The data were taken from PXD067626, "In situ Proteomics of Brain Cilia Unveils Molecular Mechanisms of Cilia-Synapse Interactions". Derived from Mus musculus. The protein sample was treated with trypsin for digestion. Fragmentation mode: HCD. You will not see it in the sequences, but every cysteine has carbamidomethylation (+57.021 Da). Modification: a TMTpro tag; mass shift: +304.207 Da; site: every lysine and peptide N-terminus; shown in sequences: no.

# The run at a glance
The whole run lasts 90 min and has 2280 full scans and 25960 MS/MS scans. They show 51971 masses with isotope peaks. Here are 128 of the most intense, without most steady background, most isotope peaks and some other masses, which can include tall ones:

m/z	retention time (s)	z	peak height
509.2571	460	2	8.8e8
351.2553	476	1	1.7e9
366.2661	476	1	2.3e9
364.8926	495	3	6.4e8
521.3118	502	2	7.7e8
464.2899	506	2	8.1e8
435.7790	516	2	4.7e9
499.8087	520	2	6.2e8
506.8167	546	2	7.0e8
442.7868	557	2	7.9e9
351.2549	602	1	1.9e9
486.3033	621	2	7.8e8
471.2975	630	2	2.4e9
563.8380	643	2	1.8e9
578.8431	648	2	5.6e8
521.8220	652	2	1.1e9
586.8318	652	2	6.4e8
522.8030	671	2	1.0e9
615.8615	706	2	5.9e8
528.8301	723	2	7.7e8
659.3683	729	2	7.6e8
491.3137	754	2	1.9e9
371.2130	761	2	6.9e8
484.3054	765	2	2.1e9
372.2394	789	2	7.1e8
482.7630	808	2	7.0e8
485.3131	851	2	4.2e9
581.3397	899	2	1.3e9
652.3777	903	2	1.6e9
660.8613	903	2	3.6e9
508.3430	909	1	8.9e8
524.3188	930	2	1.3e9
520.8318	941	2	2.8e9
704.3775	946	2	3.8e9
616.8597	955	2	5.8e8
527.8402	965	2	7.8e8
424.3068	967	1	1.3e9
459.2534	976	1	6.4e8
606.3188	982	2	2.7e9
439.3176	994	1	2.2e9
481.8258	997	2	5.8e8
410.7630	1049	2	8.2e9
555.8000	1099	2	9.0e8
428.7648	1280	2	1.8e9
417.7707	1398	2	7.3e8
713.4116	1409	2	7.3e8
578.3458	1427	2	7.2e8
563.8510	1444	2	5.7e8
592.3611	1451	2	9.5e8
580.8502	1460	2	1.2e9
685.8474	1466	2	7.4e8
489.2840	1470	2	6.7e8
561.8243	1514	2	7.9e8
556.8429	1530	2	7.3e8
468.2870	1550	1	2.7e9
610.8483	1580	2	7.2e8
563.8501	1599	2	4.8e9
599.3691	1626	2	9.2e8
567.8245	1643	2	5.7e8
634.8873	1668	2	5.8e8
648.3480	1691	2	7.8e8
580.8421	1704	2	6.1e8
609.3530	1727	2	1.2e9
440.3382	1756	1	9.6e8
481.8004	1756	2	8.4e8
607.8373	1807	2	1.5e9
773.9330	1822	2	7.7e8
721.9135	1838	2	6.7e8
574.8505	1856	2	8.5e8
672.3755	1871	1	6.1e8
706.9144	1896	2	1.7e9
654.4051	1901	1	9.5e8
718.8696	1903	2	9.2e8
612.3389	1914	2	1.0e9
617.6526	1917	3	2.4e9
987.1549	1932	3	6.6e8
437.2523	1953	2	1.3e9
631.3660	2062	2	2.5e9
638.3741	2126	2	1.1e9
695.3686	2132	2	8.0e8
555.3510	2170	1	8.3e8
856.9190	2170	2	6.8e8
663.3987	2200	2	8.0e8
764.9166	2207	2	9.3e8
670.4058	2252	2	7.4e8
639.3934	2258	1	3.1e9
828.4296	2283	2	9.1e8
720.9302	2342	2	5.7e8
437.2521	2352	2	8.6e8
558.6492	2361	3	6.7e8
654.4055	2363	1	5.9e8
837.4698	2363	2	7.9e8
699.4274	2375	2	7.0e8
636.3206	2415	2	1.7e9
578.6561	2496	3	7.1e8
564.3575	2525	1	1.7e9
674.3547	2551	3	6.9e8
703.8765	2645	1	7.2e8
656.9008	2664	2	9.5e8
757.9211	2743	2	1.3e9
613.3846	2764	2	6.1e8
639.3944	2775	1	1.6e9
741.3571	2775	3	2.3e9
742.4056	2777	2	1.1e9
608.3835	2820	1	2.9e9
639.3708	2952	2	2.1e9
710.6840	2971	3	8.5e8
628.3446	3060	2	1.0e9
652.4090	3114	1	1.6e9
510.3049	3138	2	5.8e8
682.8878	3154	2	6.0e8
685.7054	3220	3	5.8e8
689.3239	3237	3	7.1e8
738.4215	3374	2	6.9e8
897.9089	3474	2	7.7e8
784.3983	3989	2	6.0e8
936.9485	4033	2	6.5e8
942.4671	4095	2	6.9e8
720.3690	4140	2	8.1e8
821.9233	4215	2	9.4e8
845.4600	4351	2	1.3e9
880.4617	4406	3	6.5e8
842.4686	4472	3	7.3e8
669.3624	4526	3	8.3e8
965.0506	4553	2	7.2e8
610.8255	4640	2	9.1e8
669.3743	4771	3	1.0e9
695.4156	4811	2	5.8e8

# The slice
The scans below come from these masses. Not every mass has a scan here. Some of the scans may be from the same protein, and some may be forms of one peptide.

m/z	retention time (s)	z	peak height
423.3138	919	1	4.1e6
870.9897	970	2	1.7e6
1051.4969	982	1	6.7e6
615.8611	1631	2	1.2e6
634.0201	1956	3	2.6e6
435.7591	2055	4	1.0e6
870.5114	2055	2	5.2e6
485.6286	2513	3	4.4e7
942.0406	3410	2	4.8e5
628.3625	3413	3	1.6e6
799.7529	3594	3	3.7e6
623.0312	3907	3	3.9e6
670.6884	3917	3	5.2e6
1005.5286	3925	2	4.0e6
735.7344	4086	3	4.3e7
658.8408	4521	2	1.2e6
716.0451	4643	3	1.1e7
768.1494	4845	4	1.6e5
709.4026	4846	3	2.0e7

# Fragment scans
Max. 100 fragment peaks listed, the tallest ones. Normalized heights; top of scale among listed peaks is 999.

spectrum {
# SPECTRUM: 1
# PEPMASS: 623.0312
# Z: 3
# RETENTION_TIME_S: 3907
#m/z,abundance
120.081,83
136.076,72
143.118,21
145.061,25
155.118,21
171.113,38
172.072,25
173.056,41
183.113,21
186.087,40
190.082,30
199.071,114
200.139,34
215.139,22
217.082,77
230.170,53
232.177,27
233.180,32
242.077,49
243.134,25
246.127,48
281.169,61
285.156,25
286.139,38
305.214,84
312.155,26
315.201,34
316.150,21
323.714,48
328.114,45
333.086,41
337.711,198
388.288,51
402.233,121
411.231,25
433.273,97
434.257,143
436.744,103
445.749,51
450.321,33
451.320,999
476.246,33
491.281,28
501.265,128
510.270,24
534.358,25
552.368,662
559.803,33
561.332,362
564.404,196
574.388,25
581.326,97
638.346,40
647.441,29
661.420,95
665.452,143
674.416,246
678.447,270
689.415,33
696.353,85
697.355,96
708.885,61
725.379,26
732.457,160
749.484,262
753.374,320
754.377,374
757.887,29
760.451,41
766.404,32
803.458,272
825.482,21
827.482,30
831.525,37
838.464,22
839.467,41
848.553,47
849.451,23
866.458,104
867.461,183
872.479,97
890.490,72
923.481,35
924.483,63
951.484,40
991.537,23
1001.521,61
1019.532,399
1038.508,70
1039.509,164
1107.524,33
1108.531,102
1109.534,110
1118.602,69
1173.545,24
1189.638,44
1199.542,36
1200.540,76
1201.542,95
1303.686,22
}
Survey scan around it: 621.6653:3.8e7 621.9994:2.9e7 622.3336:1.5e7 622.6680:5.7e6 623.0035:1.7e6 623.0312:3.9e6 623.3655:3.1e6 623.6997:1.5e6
ID: QQIESEVANLK
Est. probability: 0.99
Peak assignments:
143.12	internal VA-28
171.11	internal VA
186.09	internal AN
199.07	internal ES-18
215.14	internal IE-28
217.08	internal ES
243.13	internal IE
285.16	internal VAN
305.21	intact tag
316.15	internal SEV
433.27	b1
451.32	y1
561.33	b2
564.40	y2
661.42	y3-17
674.42	b3
678.45	y3
732.46	y4-17
749.48	y4
803.46	b4
831.53	y5-17
848.55	y5
872.48	b5-18
890.49	b5
991.54	a6
1001.52	b6-18
1019.53	b6
1118.60	b7
1189.64	b8
1303.69	b9

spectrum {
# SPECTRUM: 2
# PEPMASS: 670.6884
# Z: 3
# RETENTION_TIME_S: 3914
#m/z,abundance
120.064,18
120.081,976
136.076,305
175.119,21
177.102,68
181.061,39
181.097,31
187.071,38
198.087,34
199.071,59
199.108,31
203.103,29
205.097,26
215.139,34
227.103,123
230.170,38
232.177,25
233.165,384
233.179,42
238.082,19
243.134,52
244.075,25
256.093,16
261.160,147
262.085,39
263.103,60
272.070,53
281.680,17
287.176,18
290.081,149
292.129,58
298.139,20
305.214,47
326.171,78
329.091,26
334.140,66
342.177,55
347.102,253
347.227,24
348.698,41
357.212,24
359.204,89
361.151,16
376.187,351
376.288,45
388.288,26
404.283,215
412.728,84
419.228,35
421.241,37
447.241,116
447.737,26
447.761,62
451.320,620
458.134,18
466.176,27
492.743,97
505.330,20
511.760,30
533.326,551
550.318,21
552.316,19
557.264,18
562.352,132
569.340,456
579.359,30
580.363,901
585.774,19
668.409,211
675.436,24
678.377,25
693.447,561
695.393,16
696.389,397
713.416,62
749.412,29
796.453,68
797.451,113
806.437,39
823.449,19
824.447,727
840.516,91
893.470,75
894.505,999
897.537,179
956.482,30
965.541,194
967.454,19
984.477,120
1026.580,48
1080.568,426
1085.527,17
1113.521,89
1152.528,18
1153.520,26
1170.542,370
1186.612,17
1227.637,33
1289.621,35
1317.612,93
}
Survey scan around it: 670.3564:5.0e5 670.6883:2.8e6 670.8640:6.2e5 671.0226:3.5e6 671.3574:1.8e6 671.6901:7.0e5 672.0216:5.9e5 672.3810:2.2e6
ID: VEYQCEGFLEK
Est. probability: 0.99
Peak assignments:
120.08	immonium F
136.08	immonium Y
177.10	internal GF-28
187.07	internal EG
205.10	internal GF
215.14	internal LE-28
233.17	internal FL-28
243.13	internal LE
261.16	internal FL
262.09	internal CE-28
272.07	internal CE-18
281.68	y2-18^2
290.08	internal CE
292.13	internal YQ
305.21	intact tag
329.09	internal CEG-18
334.14	internal EGF
347.10	internal CEG
347.23	y3^2
376.29	a1
404.28	b1
451.32	y1
505.33	a2
533.33	b2
562.35	y2-18
580.36	y2
675.44	y3-18
678.38	b3-18
693.45	y3
696.39	b3
796.45	a4
806.44	b4-18
824.45	b4
840.52	y4
897.54	y5
956.48	a5
967.45	b5-17
984.48	b5
1026.58	y6
1085.53	a6
1113.52	b6
1152.53	b7-18
1153.52	b7-17
1170.54	b7
1186.61	y7
1289.62	a8
1317.61	b8

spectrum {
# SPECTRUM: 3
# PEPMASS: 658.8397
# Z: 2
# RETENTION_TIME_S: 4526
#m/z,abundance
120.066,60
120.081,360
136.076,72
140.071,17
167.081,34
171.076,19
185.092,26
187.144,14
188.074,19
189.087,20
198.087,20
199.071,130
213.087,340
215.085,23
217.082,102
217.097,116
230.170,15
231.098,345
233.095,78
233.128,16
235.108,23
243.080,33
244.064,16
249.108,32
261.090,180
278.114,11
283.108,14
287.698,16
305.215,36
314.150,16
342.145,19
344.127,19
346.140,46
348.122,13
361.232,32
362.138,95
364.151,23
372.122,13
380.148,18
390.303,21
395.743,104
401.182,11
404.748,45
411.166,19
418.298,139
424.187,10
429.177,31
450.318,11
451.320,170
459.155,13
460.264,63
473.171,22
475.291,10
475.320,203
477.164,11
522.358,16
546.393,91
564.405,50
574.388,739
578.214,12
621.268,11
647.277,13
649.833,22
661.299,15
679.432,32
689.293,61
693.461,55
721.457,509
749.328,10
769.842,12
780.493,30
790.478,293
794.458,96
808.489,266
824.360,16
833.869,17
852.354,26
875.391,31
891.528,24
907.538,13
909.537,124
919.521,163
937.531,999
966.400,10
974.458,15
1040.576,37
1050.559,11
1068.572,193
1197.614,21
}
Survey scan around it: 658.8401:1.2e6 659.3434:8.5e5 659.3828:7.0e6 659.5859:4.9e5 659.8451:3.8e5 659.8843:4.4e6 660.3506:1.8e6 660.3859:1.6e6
ID: LGVFSEMET
Est. probability: 0.99
Peak assignments:
120.07	y1
120.08	immonium F
189.09	internal SE-28
199.07	internal SE-18
217.08	internal SE
217.10	internal FS-18
231.10	y2-18
233.10	internal EM-28
235.11	internal FS
243.08	internal EM-18
249.11	y2
261.09	internal EM
305.22	intact tag
346.14	internal FSE-18
348.12	internal SEM
362.14	y3-18
364.15	internal FSE
380.15	y3
390.30	a1
418.30	b1
475.32	b2
477.16	internal SEME
546.39	a3
574.39	b3
578.21	y5-18
649.83	p-18^2
693.46	a4
721.46	b4
780.49	a5
790.48	b5-18
808.49	b5
909.54	a6
919.52	b6-18
937.53	b6
1040.58	a7
1050.56	b7-18
1068.57	b7
1197.61	b8

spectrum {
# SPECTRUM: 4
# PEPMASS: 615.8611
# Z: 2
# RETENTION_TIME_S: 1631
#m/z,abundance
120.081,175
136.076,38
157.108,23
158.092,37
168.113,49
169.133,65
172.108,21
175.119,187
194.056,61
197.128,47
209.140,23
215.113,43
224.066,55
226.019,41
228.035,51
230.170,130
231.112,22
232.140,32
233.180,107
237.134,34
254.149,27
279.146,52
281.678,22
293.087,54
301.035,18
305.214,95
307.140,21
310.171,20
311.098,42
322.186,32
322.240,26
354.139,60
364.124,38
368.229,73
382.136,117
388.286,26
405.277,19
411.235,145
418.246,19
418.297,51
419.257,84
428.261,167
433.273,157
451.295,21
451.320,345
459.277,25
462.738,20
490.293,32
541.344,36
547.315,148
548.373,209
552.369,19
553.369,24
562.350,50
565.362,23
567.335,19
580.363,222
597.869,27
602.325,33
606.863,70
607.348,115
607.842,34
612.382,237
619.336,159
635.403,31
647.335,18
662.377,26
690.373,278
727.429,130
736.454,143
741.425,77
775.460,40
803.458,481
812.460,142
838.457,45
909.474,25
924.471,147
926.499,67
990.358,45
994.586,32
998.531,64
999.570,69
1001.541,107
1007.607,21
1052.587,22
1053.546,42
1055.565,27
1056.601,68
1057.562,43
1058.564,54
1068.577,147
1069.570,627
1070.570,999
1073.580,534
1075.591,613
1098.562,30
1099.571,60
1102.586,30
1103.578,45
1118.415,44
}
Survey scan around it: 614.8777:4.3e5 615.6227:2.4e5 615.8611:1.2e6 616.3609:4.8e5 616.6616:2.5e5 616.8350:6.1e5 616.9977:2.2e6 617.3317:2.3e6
ID: NAEALPVGR
Est. probability: 0.99
Peak assignments:
157.11	y1-18
158.09	y1-17
175.12	y1
215.11	y2-17
232.14	y2
254.15	internal PVG
305.21	intact tag
411.24	y4-17
419.26	b1
428.26	y4
490.29	b2
541.34	y5
607.35	p-17^2
612.38	y6
619.34	b3
662.38	a4
690.37	b4
741.43	y7
775.46	a5
803.46	b5
812.46	y8
999.57	b7
1056.60	b8

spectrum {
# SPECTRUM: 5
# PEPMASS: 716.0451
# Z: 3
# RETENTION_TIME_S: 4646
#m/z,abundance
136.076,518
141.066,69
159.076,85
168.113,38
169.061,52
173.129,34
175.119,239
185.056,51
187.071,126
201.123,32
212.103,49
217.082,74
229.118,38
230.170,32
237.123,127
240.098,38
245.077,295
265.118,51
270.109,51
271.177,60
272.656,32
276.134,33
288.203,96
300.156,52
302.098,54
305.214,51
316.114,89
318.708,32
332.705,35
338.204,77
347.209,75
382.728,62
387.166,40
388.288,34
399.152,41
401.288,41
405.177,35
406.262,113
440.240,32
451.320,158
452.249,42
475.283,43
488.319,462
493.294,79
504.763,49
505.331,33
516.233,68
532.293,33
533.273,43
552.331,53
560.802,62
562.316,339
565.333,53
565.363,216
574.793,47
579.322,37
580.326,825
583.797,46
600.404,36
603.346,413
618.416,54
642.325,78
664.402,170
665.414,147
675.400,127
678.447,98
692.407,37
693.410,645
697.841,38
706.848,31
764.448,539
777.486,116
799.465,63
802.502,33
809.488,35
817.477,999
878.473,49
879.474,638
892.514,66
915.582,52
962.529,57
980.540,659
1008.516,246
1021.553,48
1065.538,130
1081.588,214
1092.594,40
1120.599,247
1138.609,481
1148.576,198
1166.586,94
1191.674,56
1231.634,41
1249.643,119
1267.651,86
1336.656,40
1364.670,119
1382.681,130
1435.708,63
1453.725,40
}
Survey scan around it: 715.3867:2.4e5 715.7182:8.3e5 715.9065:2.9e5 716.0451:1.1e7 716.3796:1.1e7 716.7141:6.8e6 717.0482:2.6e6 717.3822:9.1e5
ID: TSSIADEGTYTLDSILR
Est. probability: 0.99
Peak assignments:
136.08	immonium Y
141.07	internal GT-18
159.08	internal GT
173.13	internal SI-28
175.12	y1
187.07	internal AD
201.12	internal SI
217.08	internal DE-28
229.12	internal LD
237.12	internal TY-28
245.08	internal DE
265.12	internal TY
271.18	y2-17
288.20	y2
300.16	internal IAD
302.10	internal DEG
305.21	intact tag
316.11	internal ADE
401.29	y3
406.26	b1
475.28	b2-18
488.32	y4
493.29	b2
532.29	y9-18^2
552.33	a3
560.80	y10-18^2
562.32	b3-18
580.33	b3
603.35	y5
665.41	a4
675.40	b4-18
693.41	b4
764.45	b5
799.47	y7-18
817.48	y7
879.47	b6
962.53	y8-18
980.54	y8
1008.52	b7
1065.54	b8
1081.59	y9
1120.60	y10-18
1138.61	y10
1148.58	b9-18
1166.59	b9
1249.64	y11-18
1267.65	y11
1364.67	y12-18
1382.68	y12
1435.71	y13-18
1453.73	y13

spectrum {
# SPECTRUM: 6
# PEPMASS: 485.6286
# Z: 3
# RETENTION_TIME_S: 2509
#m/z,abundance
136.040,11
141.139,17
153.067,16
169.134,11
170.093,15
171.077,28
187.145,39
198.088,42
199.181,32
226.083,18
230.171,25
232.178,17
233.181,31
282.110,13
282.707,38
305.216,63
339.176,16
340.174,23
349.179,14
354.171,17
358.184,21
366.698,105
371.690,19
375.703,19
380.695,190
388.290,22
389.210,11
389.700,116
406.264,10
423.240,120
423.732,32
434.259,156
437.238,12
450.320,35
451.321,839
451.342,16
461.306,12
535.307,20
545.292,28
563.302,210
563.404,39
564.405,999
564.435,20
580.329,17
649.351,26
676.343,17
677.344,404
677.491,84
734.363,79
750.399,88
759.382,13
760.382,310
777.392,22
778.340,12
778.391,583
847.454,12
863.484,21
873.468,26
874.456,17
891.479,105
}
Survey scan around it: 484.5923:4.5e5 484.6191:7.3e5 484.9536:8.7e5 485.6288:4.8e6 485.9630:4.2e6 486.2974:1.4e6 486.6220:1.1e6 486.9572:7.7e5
ID: EENTLLK
Est. probability: 0.99
Peak assignments:
282.71	y2^2
305.22	intact tag
406.26	a1
434.26	b1
451.32	y1
535.31	a2
545.29	b2-18
563.30	b2
564.41	y2
649.35	a3
677.34	b3
677.49	y3
750.40	a4
760.38	b4-18
778.39	b4
863.48	a5
873.47	b5-18
874.46	b5-17
891.48	b5

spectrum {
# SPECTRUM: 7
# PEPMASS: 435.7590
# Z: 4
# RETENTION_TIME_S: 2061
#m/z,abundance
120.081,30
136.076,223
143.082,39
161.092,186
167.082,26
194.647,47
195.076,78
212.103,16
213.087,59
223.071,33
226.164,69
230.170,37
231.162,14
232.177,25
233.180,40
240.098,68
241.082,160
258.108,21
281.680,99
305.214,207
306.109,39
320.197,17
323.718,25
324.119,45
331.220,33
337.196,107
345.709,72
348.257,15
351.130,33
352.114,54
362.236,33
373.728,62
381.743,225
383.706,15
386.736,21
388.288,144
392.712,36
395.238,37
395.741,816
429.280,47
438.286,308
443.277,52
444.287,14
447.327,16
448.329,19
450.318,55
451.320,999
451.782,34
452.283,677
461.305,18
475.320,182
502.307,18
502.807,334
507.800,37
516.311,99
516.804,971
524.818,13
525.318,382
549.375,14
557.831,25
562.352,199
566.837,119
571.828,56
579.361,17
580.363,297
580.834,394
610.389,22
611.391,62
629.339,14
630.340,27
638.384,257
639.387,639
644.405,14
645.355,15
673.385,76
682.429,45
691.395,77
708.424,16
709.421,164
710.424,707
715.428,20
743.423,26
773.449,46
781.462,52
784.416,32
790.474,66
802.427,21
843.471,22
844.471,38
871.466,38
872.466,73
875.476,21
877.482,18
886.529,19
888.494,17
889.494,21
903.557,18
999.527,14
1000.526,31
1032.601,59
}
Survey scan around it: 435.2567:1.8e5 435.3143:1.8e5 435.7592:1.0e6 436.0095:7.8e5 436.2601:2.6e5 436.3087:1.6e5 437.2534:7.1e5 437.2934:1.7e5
ID: RVTELEQEK
Est. probability: 0.99
Peak assignments:
226.16	y1^2
231.16	b1^2
240.10	internal EQ-18
258.11	internal EQ
281.68	y2-18^2
305.21	intact tag
331.22	b3^2
345.71	y3-18^2
386.74	b4-18^2
395.74	b4^2
443.28	b5-18^2
451.32	y1
452.28	b5^2
507.80	b6-18^2
516.80	b6^2
562.35	y2-18
571.83	b7-18^2
580.36	y2
580.83	b7^2
644.41	b3-17
645.36	b8^2
691.40	y3-17
708.42	y3
773.45	b4-17
790.47	b4
886.53	b5-17
903.56	b5
1032.60	b6

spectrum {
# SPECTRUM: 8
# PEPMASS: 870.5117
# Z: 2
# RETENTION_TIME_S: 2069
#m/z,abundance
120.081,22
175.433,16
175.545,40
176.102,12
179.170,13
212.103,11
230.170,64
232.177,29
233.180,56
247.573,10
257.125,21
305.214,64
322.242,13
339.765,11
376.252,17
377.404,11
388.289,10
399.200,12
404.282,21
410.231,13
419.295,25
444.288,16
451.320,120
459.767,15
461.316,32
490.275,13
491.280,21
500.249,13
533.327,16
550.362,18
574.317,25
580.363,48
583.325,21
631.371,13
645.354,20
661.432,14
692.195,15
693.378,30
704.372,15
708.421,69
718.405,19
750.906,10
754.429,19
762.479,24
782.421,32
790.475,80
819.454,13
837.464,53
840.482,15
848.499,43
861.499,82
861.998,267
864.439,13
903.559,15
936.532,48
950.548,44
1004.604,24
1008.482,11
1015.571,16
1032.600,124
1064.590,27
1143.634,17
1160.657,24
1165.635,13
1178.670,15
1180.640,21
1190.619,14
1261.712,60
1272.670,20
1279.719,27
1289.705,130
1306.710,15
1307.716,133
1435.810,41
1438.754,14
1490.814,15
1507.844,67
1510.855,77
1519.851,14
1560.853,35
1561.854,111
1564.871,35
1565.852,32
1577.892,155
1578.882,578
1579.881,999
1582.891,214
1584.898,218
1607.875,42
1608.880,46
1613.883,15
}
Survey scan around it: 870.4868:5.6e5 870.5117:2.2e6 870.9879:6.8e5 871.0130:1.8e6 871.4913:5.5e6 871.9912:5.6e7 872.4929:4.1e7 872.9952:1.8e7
Same neutral mass as scan 7, in a different charge state and at about the same time. Shared peaks include scan 7's b4, b5, b6, b8^2, y1, y2 and y3.
ID: RVTELEQEK
Est. probability: 0.99
Peak assignments:
305.21	intact tag
410.23	y4-18^2
451.32	y1
461.32	b1
580.36	y2
645.35	b8^2
661.43	b3
708.42	y3
762.48	a4
790.48	b4
819.45	y4-18
837.46	y4
861.50	p-18^2
862.00	p-17^2
903.56	b5
950.55	y5
1004.60	a6
1015.57	b6-17
1032.60	b6
1143.63	b7-17
1160.66	b7
1180.64	y7
1261.71	a8
1272.67	b8-17
1279.72	y8
1289.71	b8

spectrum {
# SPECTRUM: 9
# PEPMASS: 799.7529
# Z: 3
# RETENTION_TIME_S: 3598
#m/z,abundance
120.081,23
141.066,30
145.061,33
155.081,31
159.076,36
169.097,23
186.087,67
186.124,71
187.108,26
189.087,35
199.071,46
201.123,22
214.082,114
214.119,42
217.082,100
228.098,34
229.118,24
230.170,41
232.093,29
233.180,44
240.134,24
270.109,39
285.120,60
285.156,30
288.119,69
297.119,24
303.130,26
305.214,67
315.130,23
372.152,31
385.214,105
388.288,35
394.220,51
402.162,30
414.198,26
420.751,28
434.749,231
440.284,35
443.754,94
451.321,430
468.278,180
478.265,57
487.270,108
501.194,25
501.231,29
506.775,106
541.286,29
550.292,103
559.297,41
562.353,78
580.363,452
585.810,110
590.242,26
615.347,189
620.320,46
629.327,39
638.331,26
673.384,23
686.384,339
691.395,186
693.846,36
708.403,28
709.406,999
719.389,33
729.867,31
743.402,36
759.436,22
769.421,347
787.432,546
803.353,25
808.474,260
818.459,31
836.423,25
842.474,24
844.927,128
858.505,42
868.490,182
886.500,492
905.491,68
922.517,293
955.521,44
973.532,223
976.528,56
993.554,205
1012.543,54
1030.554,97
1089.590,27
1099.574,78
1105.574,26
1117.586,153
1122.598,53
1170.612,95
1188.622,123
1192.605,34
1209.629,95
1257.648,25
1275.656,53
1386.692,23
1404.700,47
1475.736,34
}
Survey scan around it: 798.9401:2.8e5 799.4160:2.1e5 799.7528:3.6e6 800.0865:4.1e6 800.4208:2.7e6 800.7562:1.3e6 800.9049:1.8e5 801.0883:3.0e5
ID: YFATVSGSASEANVEEK
Est. probability: 0.99
Peak assignments:
120.08	immonium F
141.07	internal SA-18
145.06	internal SG
159.08	internal SA
169.10	internal VS-18
186.09	internal AN
186.12	internal NV-28
187.11	internal VS
189.09	internal SE-28
199.07	internal SE-18
201.12	internal TV
214.08	internal SGS-18
214.12	internal NV
217.08	internal SE
229.12	internal VE
232.09	internal SGS
270.11	internal ASE-18
285.16	internal ANV
288.12	internal ASE
297.12	internal EAN-18
303.13	internal SGSA
305.21	intact tag
315.13	internal EAN
402.16	internal SEAN
414.20	internal EANV
440.28	a1
451.32	y1
468.28	b1
562.35	y2-18
580.36	y2
615.35	b2
686.38	b3
691.40	y3-18
709.41	y3
759.44	a4
769.42	b4-18
787.43	b4
808.47	y4
858.51	a5
868.49	b5-18
886.50	b5
905.49	y5-17
922.52	y5
955.52	b6-18
973.53	b6
976.53	y6-17
993.55	y6
1012.54	b7-18
1030.55	b7
1089.59	a8
1099.57	b8-18
1105.57	y7-17
1117.59	b8
1122.60	y7
1170.61	b9-18
1188.62	b9
1192.61	y8-17
1209.63	y8
1257.65	b10-18
1275.66	b10
1386.69	b11-18
1404.70	b11
1475.74	b12

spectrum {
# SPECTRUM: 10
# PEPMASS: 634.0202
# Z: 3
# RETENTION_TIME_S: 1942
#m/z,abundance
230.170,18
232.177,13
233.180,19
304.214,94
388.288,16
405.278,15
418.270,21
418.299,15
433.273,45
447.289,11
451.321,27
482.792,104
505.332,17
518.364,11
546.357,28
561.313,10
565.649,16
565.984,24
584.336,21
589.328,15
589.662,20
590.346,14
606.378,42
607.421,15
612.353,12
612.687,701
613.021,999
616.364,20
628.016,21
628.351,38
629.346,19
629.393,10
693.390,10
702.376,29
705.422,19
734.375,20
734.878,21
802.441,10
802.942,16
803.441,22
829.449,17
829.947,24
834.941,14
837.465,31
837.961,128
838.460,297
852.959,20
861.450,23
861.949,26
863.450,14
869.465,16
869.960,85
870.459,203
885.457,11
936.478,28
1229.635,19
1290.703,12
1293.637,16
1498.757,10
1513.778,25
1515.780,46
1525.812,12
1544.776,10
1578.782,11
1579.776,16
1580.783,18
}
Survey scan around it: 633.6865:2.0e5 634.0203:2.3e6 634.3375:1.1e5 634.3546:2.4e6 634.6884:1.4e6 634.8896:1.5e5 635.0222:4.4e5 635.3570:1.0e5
ID: QLM[Oxidation]QDELDRK
Est. probability: 0.90
Peak assignments:
304.21	y2^2
405.28	a1
418.27	y4^2
433.27	b1
451.32	y1
482.79	y5^2
518.36	a2
546.36	b2
607.42	y2
612.69	p-64^3
613.02	p-64^3 iso1
628.02	p-18^3
628.35	p-17^3
629.39	b3-64
693.39	b3
705.42	y3-17
803.44	b4-18
936.48	b5
1229.64	b8-64
1290.70	y8-64
1293.64	b8

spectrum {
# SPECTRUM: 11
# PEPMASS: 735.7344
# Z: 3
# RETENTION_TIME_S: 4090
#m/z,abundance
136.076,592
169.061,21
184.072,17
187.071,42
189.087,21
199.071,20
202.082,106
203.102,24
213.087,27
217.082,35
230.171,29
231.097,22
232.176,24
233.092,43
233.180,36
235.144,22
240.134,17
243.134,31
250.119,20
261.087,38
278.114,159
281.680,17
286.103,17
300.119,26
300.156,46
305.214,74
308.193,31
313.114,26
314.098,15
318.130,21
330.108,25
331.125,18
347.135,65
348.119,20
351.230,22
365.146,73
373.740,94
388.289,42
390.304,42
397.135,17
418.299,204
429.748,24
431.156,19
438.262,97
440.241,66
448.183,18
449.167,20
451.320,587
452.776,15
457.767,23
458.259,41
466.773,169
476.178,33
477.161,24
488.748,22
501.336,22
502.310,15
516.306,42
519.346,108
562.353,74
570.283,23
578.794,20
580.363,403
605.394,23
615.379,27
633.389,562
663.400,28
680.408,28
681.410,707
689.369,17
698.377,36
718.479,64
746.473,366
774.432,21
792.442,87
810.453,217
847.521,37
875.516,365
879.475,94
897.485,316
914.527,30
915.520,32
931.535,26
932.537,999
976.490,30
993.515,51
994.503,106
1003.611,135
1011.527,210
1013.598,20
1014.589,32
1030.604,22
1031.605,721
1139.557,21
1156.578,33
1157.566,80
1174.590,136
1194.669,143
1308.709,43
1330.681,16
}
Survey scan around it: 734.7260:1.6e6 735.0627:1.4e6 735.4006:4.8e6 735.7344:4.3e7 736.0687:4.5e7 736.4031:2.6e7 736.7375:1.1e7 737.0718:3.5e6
ID: LTNLEGVYNSETEK
Est. probability: 0.99
Peak assignments:
136.08	immonium Y
169.06	internal EG-18
184.07	internal NS-18
187.07	internal EG
189.09	internal SE-28
199.07	internal SE-18
202.08	internal NS
203.10	internal ET-28
213.09	internal ET-18
217.08	internal SE
231.10	internal ET
243.13	internal LE
250.12	internal YN-28
278.11	internal YN
281.68	y2-18^2
300.12	internal SET-18
300.16	internal LEG
305.21	intact tag
313.11	internal NSE-18
318.13	internal SET
331.13	internal NSE
347.14	internal YNS-18
365.15	internal YNS
390.30	a1
418.30	b1
440.24	y5-18^2
451.32	y1
501.34	b2-18
519.35	b2
562.35	y2-18
578.79	y7-18^2
580.36	y2
605.39	a3
615.38	b3-18
633.39	b3
663.40	y3-18
681.41	y3
718.48	a4
746.47	b4
792.44	y4-18
810.45	y4
847.52	a5
875.52	b5
879.48	y5-18
897.49	y5
914.53	b6-18
932.54	b6
993.52	y6-18
994.50	y6-17
1003.61	a7
1011.53	y6
1013.60	b7-18
1031.61	b7
1156.58	y7-18
1157.57	y7-17
1174.59	y7
1194.67	b8
1308.71	b9
1330.68	y9

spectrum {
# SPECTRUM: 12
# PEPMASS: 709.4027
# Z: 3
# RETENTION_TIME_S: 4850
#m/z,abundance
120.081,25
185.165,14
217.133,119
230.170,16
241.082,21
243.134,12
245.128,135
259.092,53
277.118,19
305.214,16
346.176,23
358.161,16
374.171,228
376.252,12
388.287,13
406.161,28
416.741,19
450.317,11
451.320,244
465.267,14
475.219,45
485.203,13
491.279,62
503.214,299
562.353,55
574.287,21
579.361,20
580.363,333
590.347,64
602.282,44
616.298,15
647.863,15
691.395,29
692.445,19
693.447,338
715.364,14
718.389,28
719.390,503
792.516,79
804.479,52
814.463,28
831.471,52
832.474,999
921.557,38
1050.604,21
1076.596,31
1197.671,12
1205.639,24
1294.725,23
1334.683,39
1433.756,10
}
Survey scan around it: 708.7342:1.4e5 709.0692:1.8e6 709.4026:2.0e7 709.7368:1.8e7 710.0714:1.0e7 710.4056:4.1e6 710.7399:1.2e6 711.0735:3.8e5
ID: ADVEIPFEEVLEK
Est. probability: 0.99
Peak assignments:
120.08	immonium F
217.13	internal PF-28
241.08	internal EE-18
243.13	internal EI
245.13	internal PF
259.09	internal EE
277.12	internal FE
305.21	intact tag
358.16	internal EEV
374.17	internal PFE
376.25	b1
406.16	internal FEE
451.32	y1
491.28	b2
503.21	internal PFEE
562.35	a3
580.36	y2
590.35	b3
602.28	internal PFEEV
647.86	y8^2
691.40	a4
693.45	y3
715.36	internal PFEEVL
719.39	b4
792.52	y4
804.48	a5
814.46	b5-18
832.47	b5
921.56	y5
1050.60	y6
1076.60	b7
1197.67	y7
1205.64	b8
1294.73	y8
1334.68	b9
1433.76	b10

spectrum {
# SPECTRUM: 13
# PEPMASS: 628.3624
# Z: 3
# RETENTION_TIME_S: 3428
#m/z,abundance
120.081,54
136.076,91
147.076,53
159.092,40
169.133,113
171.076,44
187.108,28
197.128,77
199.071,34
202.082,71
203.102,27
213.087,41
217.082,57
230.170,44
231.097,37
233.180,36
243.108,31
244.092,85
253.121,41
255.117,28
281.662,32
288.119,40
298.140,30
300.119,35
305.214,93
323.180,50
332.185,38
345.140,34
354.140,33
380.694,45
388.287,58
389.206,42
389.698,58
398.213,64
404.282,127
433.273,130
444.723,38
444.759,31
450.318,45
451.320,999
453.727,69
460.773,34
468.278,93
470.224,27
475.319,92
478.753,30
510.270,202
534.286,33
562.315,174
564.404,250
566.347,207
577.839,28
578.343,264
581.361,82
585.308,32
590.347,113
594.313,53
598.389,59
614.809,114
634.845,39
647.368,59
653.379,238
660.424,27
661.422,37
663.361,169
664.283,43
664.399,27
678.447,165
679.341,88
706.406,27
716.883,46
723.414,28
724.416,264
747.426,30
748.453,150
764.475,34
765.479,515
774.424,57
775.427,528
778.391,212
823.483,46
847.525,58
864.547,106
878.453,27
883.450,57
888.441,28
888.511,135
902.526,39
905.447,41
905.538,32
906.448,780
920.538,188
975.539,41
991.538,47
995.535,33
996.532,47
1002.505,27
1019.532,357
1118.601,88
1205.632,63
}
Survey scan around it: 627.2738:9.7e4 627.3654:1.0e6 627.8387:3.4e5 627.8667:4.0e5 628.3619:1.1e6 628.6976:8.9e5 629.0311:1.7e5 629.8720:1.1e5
ID: QETDQLVSNLK
Est. probability: 0.99
Peak assignments:
187.11	internal VS
199.07	internal TD-18
202.08	internal SN
203.10	internal ET-28
213.09	internal ET-18
217.08	internal TD
231.10	internal ET
244.09	internal DQ
305.21	intact tag
345.14	internal TDQ
433.27	b1
451.32	y1
562.32	b2
564.40	y2
661.42	y3-17
663.36	b3
678.45	y3
748.45	y4-17
765.48	y4
778.39	b4
847.53	y5-17
864.55	y5
878.45	a5
888.44	b5-18
906.45	b5
991.54	a6
1002.51	b6-17
1019.53	b6
1118.60	b7
1205.63	b8

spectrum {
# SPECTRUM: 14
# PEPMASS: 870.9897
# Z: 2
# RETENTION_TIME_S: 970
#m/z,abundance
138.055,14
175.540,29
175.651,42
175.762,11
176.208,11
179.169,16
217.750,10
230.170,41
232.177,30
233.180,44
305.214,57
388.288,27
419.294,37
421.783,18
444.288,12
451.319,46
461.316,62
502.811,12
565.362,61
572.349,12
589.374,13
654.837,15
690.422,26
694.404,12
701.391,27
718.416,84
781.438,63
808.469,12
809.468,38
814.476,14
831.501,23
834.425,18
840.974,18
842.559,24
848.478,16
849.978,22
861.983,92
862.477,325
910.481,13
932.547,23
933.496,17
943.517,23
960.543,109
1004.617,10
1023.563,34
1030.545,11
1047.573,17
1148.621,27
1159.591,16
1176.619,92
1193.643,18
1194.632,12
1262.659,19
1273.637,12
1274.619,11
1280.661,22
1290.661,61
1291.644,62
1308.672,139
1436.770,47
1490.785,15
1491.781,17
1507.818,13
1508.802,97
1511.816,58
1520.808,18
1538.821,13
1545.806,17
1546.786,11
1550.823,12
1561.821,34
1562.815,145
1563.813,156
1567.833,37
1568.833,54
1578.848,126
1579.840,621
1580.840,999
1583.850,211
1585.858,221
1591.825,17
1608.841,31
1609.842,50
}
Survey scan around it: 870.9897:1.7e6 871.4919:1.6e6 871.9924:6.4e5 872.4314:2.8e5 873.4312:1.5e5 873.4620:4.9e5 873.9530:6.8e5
ID: RQELESENK
Est. probability: 0.99
Peak assignments:
305.21	intact tag
451.32	y1
461.32	b1
565.36	y2
572.35	b2-17
589.37	b2
690.42	a3
694.40	y3
701.39	b3-17
718.42	b3
781.44	y4
814.48	b4-17
831.50	b4
861.98	p-18^2
862.48	p-17^2
910.48	y5
932.55	a5
943.52	b5-17
960.54	b5
1023.56	y6
1030.55	b6-17
1047.57	b6
1148.62	a7
1159.59	b7-17
1176.62	b7
1262.66	y8-18
1273.64	b8-17
1280.66	y8
1290.66	b8

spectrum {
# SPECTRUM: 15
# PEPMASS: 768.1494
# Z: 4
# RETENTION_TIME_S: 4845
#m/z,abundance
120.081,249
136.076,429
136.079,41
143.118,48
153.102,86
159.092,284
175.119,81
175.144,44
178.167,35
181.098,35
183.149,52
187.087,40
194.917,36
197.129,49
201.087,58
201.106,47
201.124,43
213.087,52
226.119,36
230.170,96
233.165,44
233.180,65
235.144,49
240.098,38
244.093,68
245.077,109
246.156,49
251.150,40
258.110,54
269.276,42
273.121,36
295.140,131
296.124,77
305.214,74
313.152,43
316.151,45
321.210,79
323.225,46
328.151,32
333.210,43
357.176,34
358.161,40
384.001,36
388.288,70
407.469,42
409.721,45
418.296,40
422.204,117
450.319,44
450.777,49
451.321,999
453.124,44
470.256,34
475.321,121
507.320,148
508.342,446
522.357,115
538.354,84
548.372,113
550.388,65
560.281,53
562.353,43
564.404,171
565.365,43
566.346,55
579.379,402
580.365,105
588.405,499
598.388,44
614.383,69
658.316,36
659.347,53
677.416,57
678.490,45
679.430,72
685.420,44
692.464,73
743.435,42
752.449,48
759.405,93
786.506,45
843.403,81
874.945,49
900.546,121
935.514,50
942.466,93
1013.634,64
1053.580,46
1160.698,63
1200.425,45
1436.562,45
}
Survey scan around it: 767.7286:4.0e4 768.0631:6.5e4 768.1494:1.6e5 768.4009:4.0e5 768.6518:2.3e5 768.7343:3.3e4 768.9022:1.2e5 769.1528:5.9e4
ID: GIIPTNLFLQDEDEDEDELAGK
Est. probability: 0.90
Peak assignments:
120.08	immonium F
295.14	internal PTN-18
305.21	intact tag
313.15	internal PTN
357.18	internal LQD
358.16	internal DEL
451.32	y1
475.32	b2
508.34	y2
562.35	y3-17
579.38	y3
588.41	b3
692.46	y4
786.51	b5
900.55	b6
1013.63	b7
1160.70	b8

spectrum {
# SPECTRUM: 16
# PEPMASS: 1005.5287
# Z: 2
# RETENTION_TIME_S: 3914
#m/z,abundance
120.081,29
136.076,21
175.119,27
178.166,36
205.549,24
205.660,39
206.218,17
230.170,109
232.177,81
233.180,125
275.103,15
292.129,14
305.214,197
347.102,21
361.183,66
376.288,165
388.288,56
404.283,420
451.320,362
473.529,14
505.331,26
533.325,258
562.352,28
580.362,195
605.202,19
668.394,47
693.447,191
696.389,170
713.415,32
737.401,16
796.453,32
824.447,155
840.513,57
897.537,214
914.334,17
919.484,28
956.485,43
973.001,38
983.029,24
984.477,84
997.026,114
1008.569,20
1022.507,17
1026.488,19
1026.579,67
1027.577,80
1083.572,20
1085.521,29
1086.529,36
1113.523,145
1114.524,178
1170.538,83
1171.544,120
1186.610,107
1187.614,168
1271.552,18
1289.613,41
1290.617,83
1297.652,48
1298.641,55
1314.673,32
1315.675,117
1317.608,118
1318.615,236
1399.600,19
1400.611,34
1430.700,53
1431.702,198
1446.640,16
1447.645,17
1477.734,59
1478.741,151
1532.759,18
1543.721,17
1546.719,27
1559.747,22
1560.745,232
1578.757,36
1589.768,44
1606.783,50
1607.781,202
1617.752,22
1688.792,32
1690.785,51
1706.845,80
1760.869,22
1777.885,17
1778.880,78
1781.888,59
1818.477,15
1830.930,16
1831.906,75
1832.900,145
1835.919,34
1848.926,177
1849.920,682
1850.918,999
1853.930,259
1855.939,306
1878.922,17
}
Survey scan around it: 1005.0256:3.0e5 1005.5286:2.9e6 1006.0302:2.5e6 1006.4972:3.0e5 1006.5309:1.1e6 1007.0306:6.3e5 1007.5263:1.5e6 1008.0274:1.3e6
Same neutral mass as scan 2, at another charge and at about the same time. Recurring here: scan 2's b8, y1, y2, y3, y4, y5, y6 and y7.
ID: VEYQCEGFLEK
Est. probability: 0.99
Peak assignments:
120.08	immonium F
136.08	immonium Y
305.21	intact tag
347.10	internal CEG
376.29	a1
404.28	b1
451.32	y1
505.33	a2
533.33	b2
562.35	y2-18
580.36	y2
668.39	a3
693.45	y3
696.39	b3
796.45	a4
824.45	b4
840.51	y4
897.54	y5
956.49	a5
984.48	b5
1008.57	y6-18
1026.58	y6
1027.58	y6 iso1
1085.52	a6
1086.53	a6 iso1
1113.52	b6
1114.52	b6 iso1
1170.54	b7
1171.54	b7 iso1
1186.61	y7
1289.61	a8
1297.65	y8-17
1314.67	y8
1317.61	b8
1430.70	b9
1477.73	y9
1559.75	b10
1606.78	y10

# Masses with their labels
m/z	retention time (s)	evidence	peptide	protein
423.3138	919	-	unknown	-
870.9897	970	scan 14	RQELESENK	Myo5a (or a close relative)
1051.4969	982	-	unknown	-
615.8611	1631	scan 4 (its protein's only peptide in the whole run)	NAEALPVGR	Sult4a1 (rests on one peptide)
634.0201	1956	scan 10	QLM[Oxidation]QDELDRK	Myo5a
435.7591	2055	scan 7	RVTELEQEK	Myo5a
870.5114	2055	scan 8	RVTELEQEK	Myo5a
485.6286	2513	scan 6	EENTLLK	Myo5a
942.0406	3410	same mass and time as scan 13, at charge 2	QETDQLVSNLK	Myo5a
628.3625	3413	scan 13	QETDQLVSNLK	Myo5a
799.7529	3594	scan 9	YFATVSGSASEANVEEK	Myo5a
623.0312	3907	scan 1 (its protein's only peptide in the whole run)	QQIESEVANLK	Cops7a (rests on one peptide)
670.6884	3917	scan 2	VEYQCEGFLEK	Myo5a
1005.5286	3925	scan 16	VEYQCEGFLEK	Myo5a
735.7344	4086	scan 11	LTNLEGVYNSETEK	Myo5a
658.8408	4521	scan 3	LGVFSEMET	Fibp
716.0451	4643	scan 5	TSSIADEGTYTLDSILR	Myo5a
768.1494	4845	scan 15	GIIPTNLFLQDEDEDEDELAGK	Wfs1
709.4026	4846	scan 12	ADVEIPFEEVLEK	Wfs1

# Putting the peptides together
- Scans 2, 5, 6, 7, 8, 9, 10, 11, 13, 14 and 16: 9 peptides of Unconventional myosin-Va (Myo5a, Q99104). These scans cover residues 179-195, 557-567, 950-963, 1018-1035, 1161-1179, 1208-1216 and 1648-1664 of its 1853 residues. 1 of the peptides could also come from a close relative.
- Scans 12 and 15: 2 peptides of Wolframin (Wfs1, P56695). These scans cover residues 83-95 and 258-279 of its 890 residues.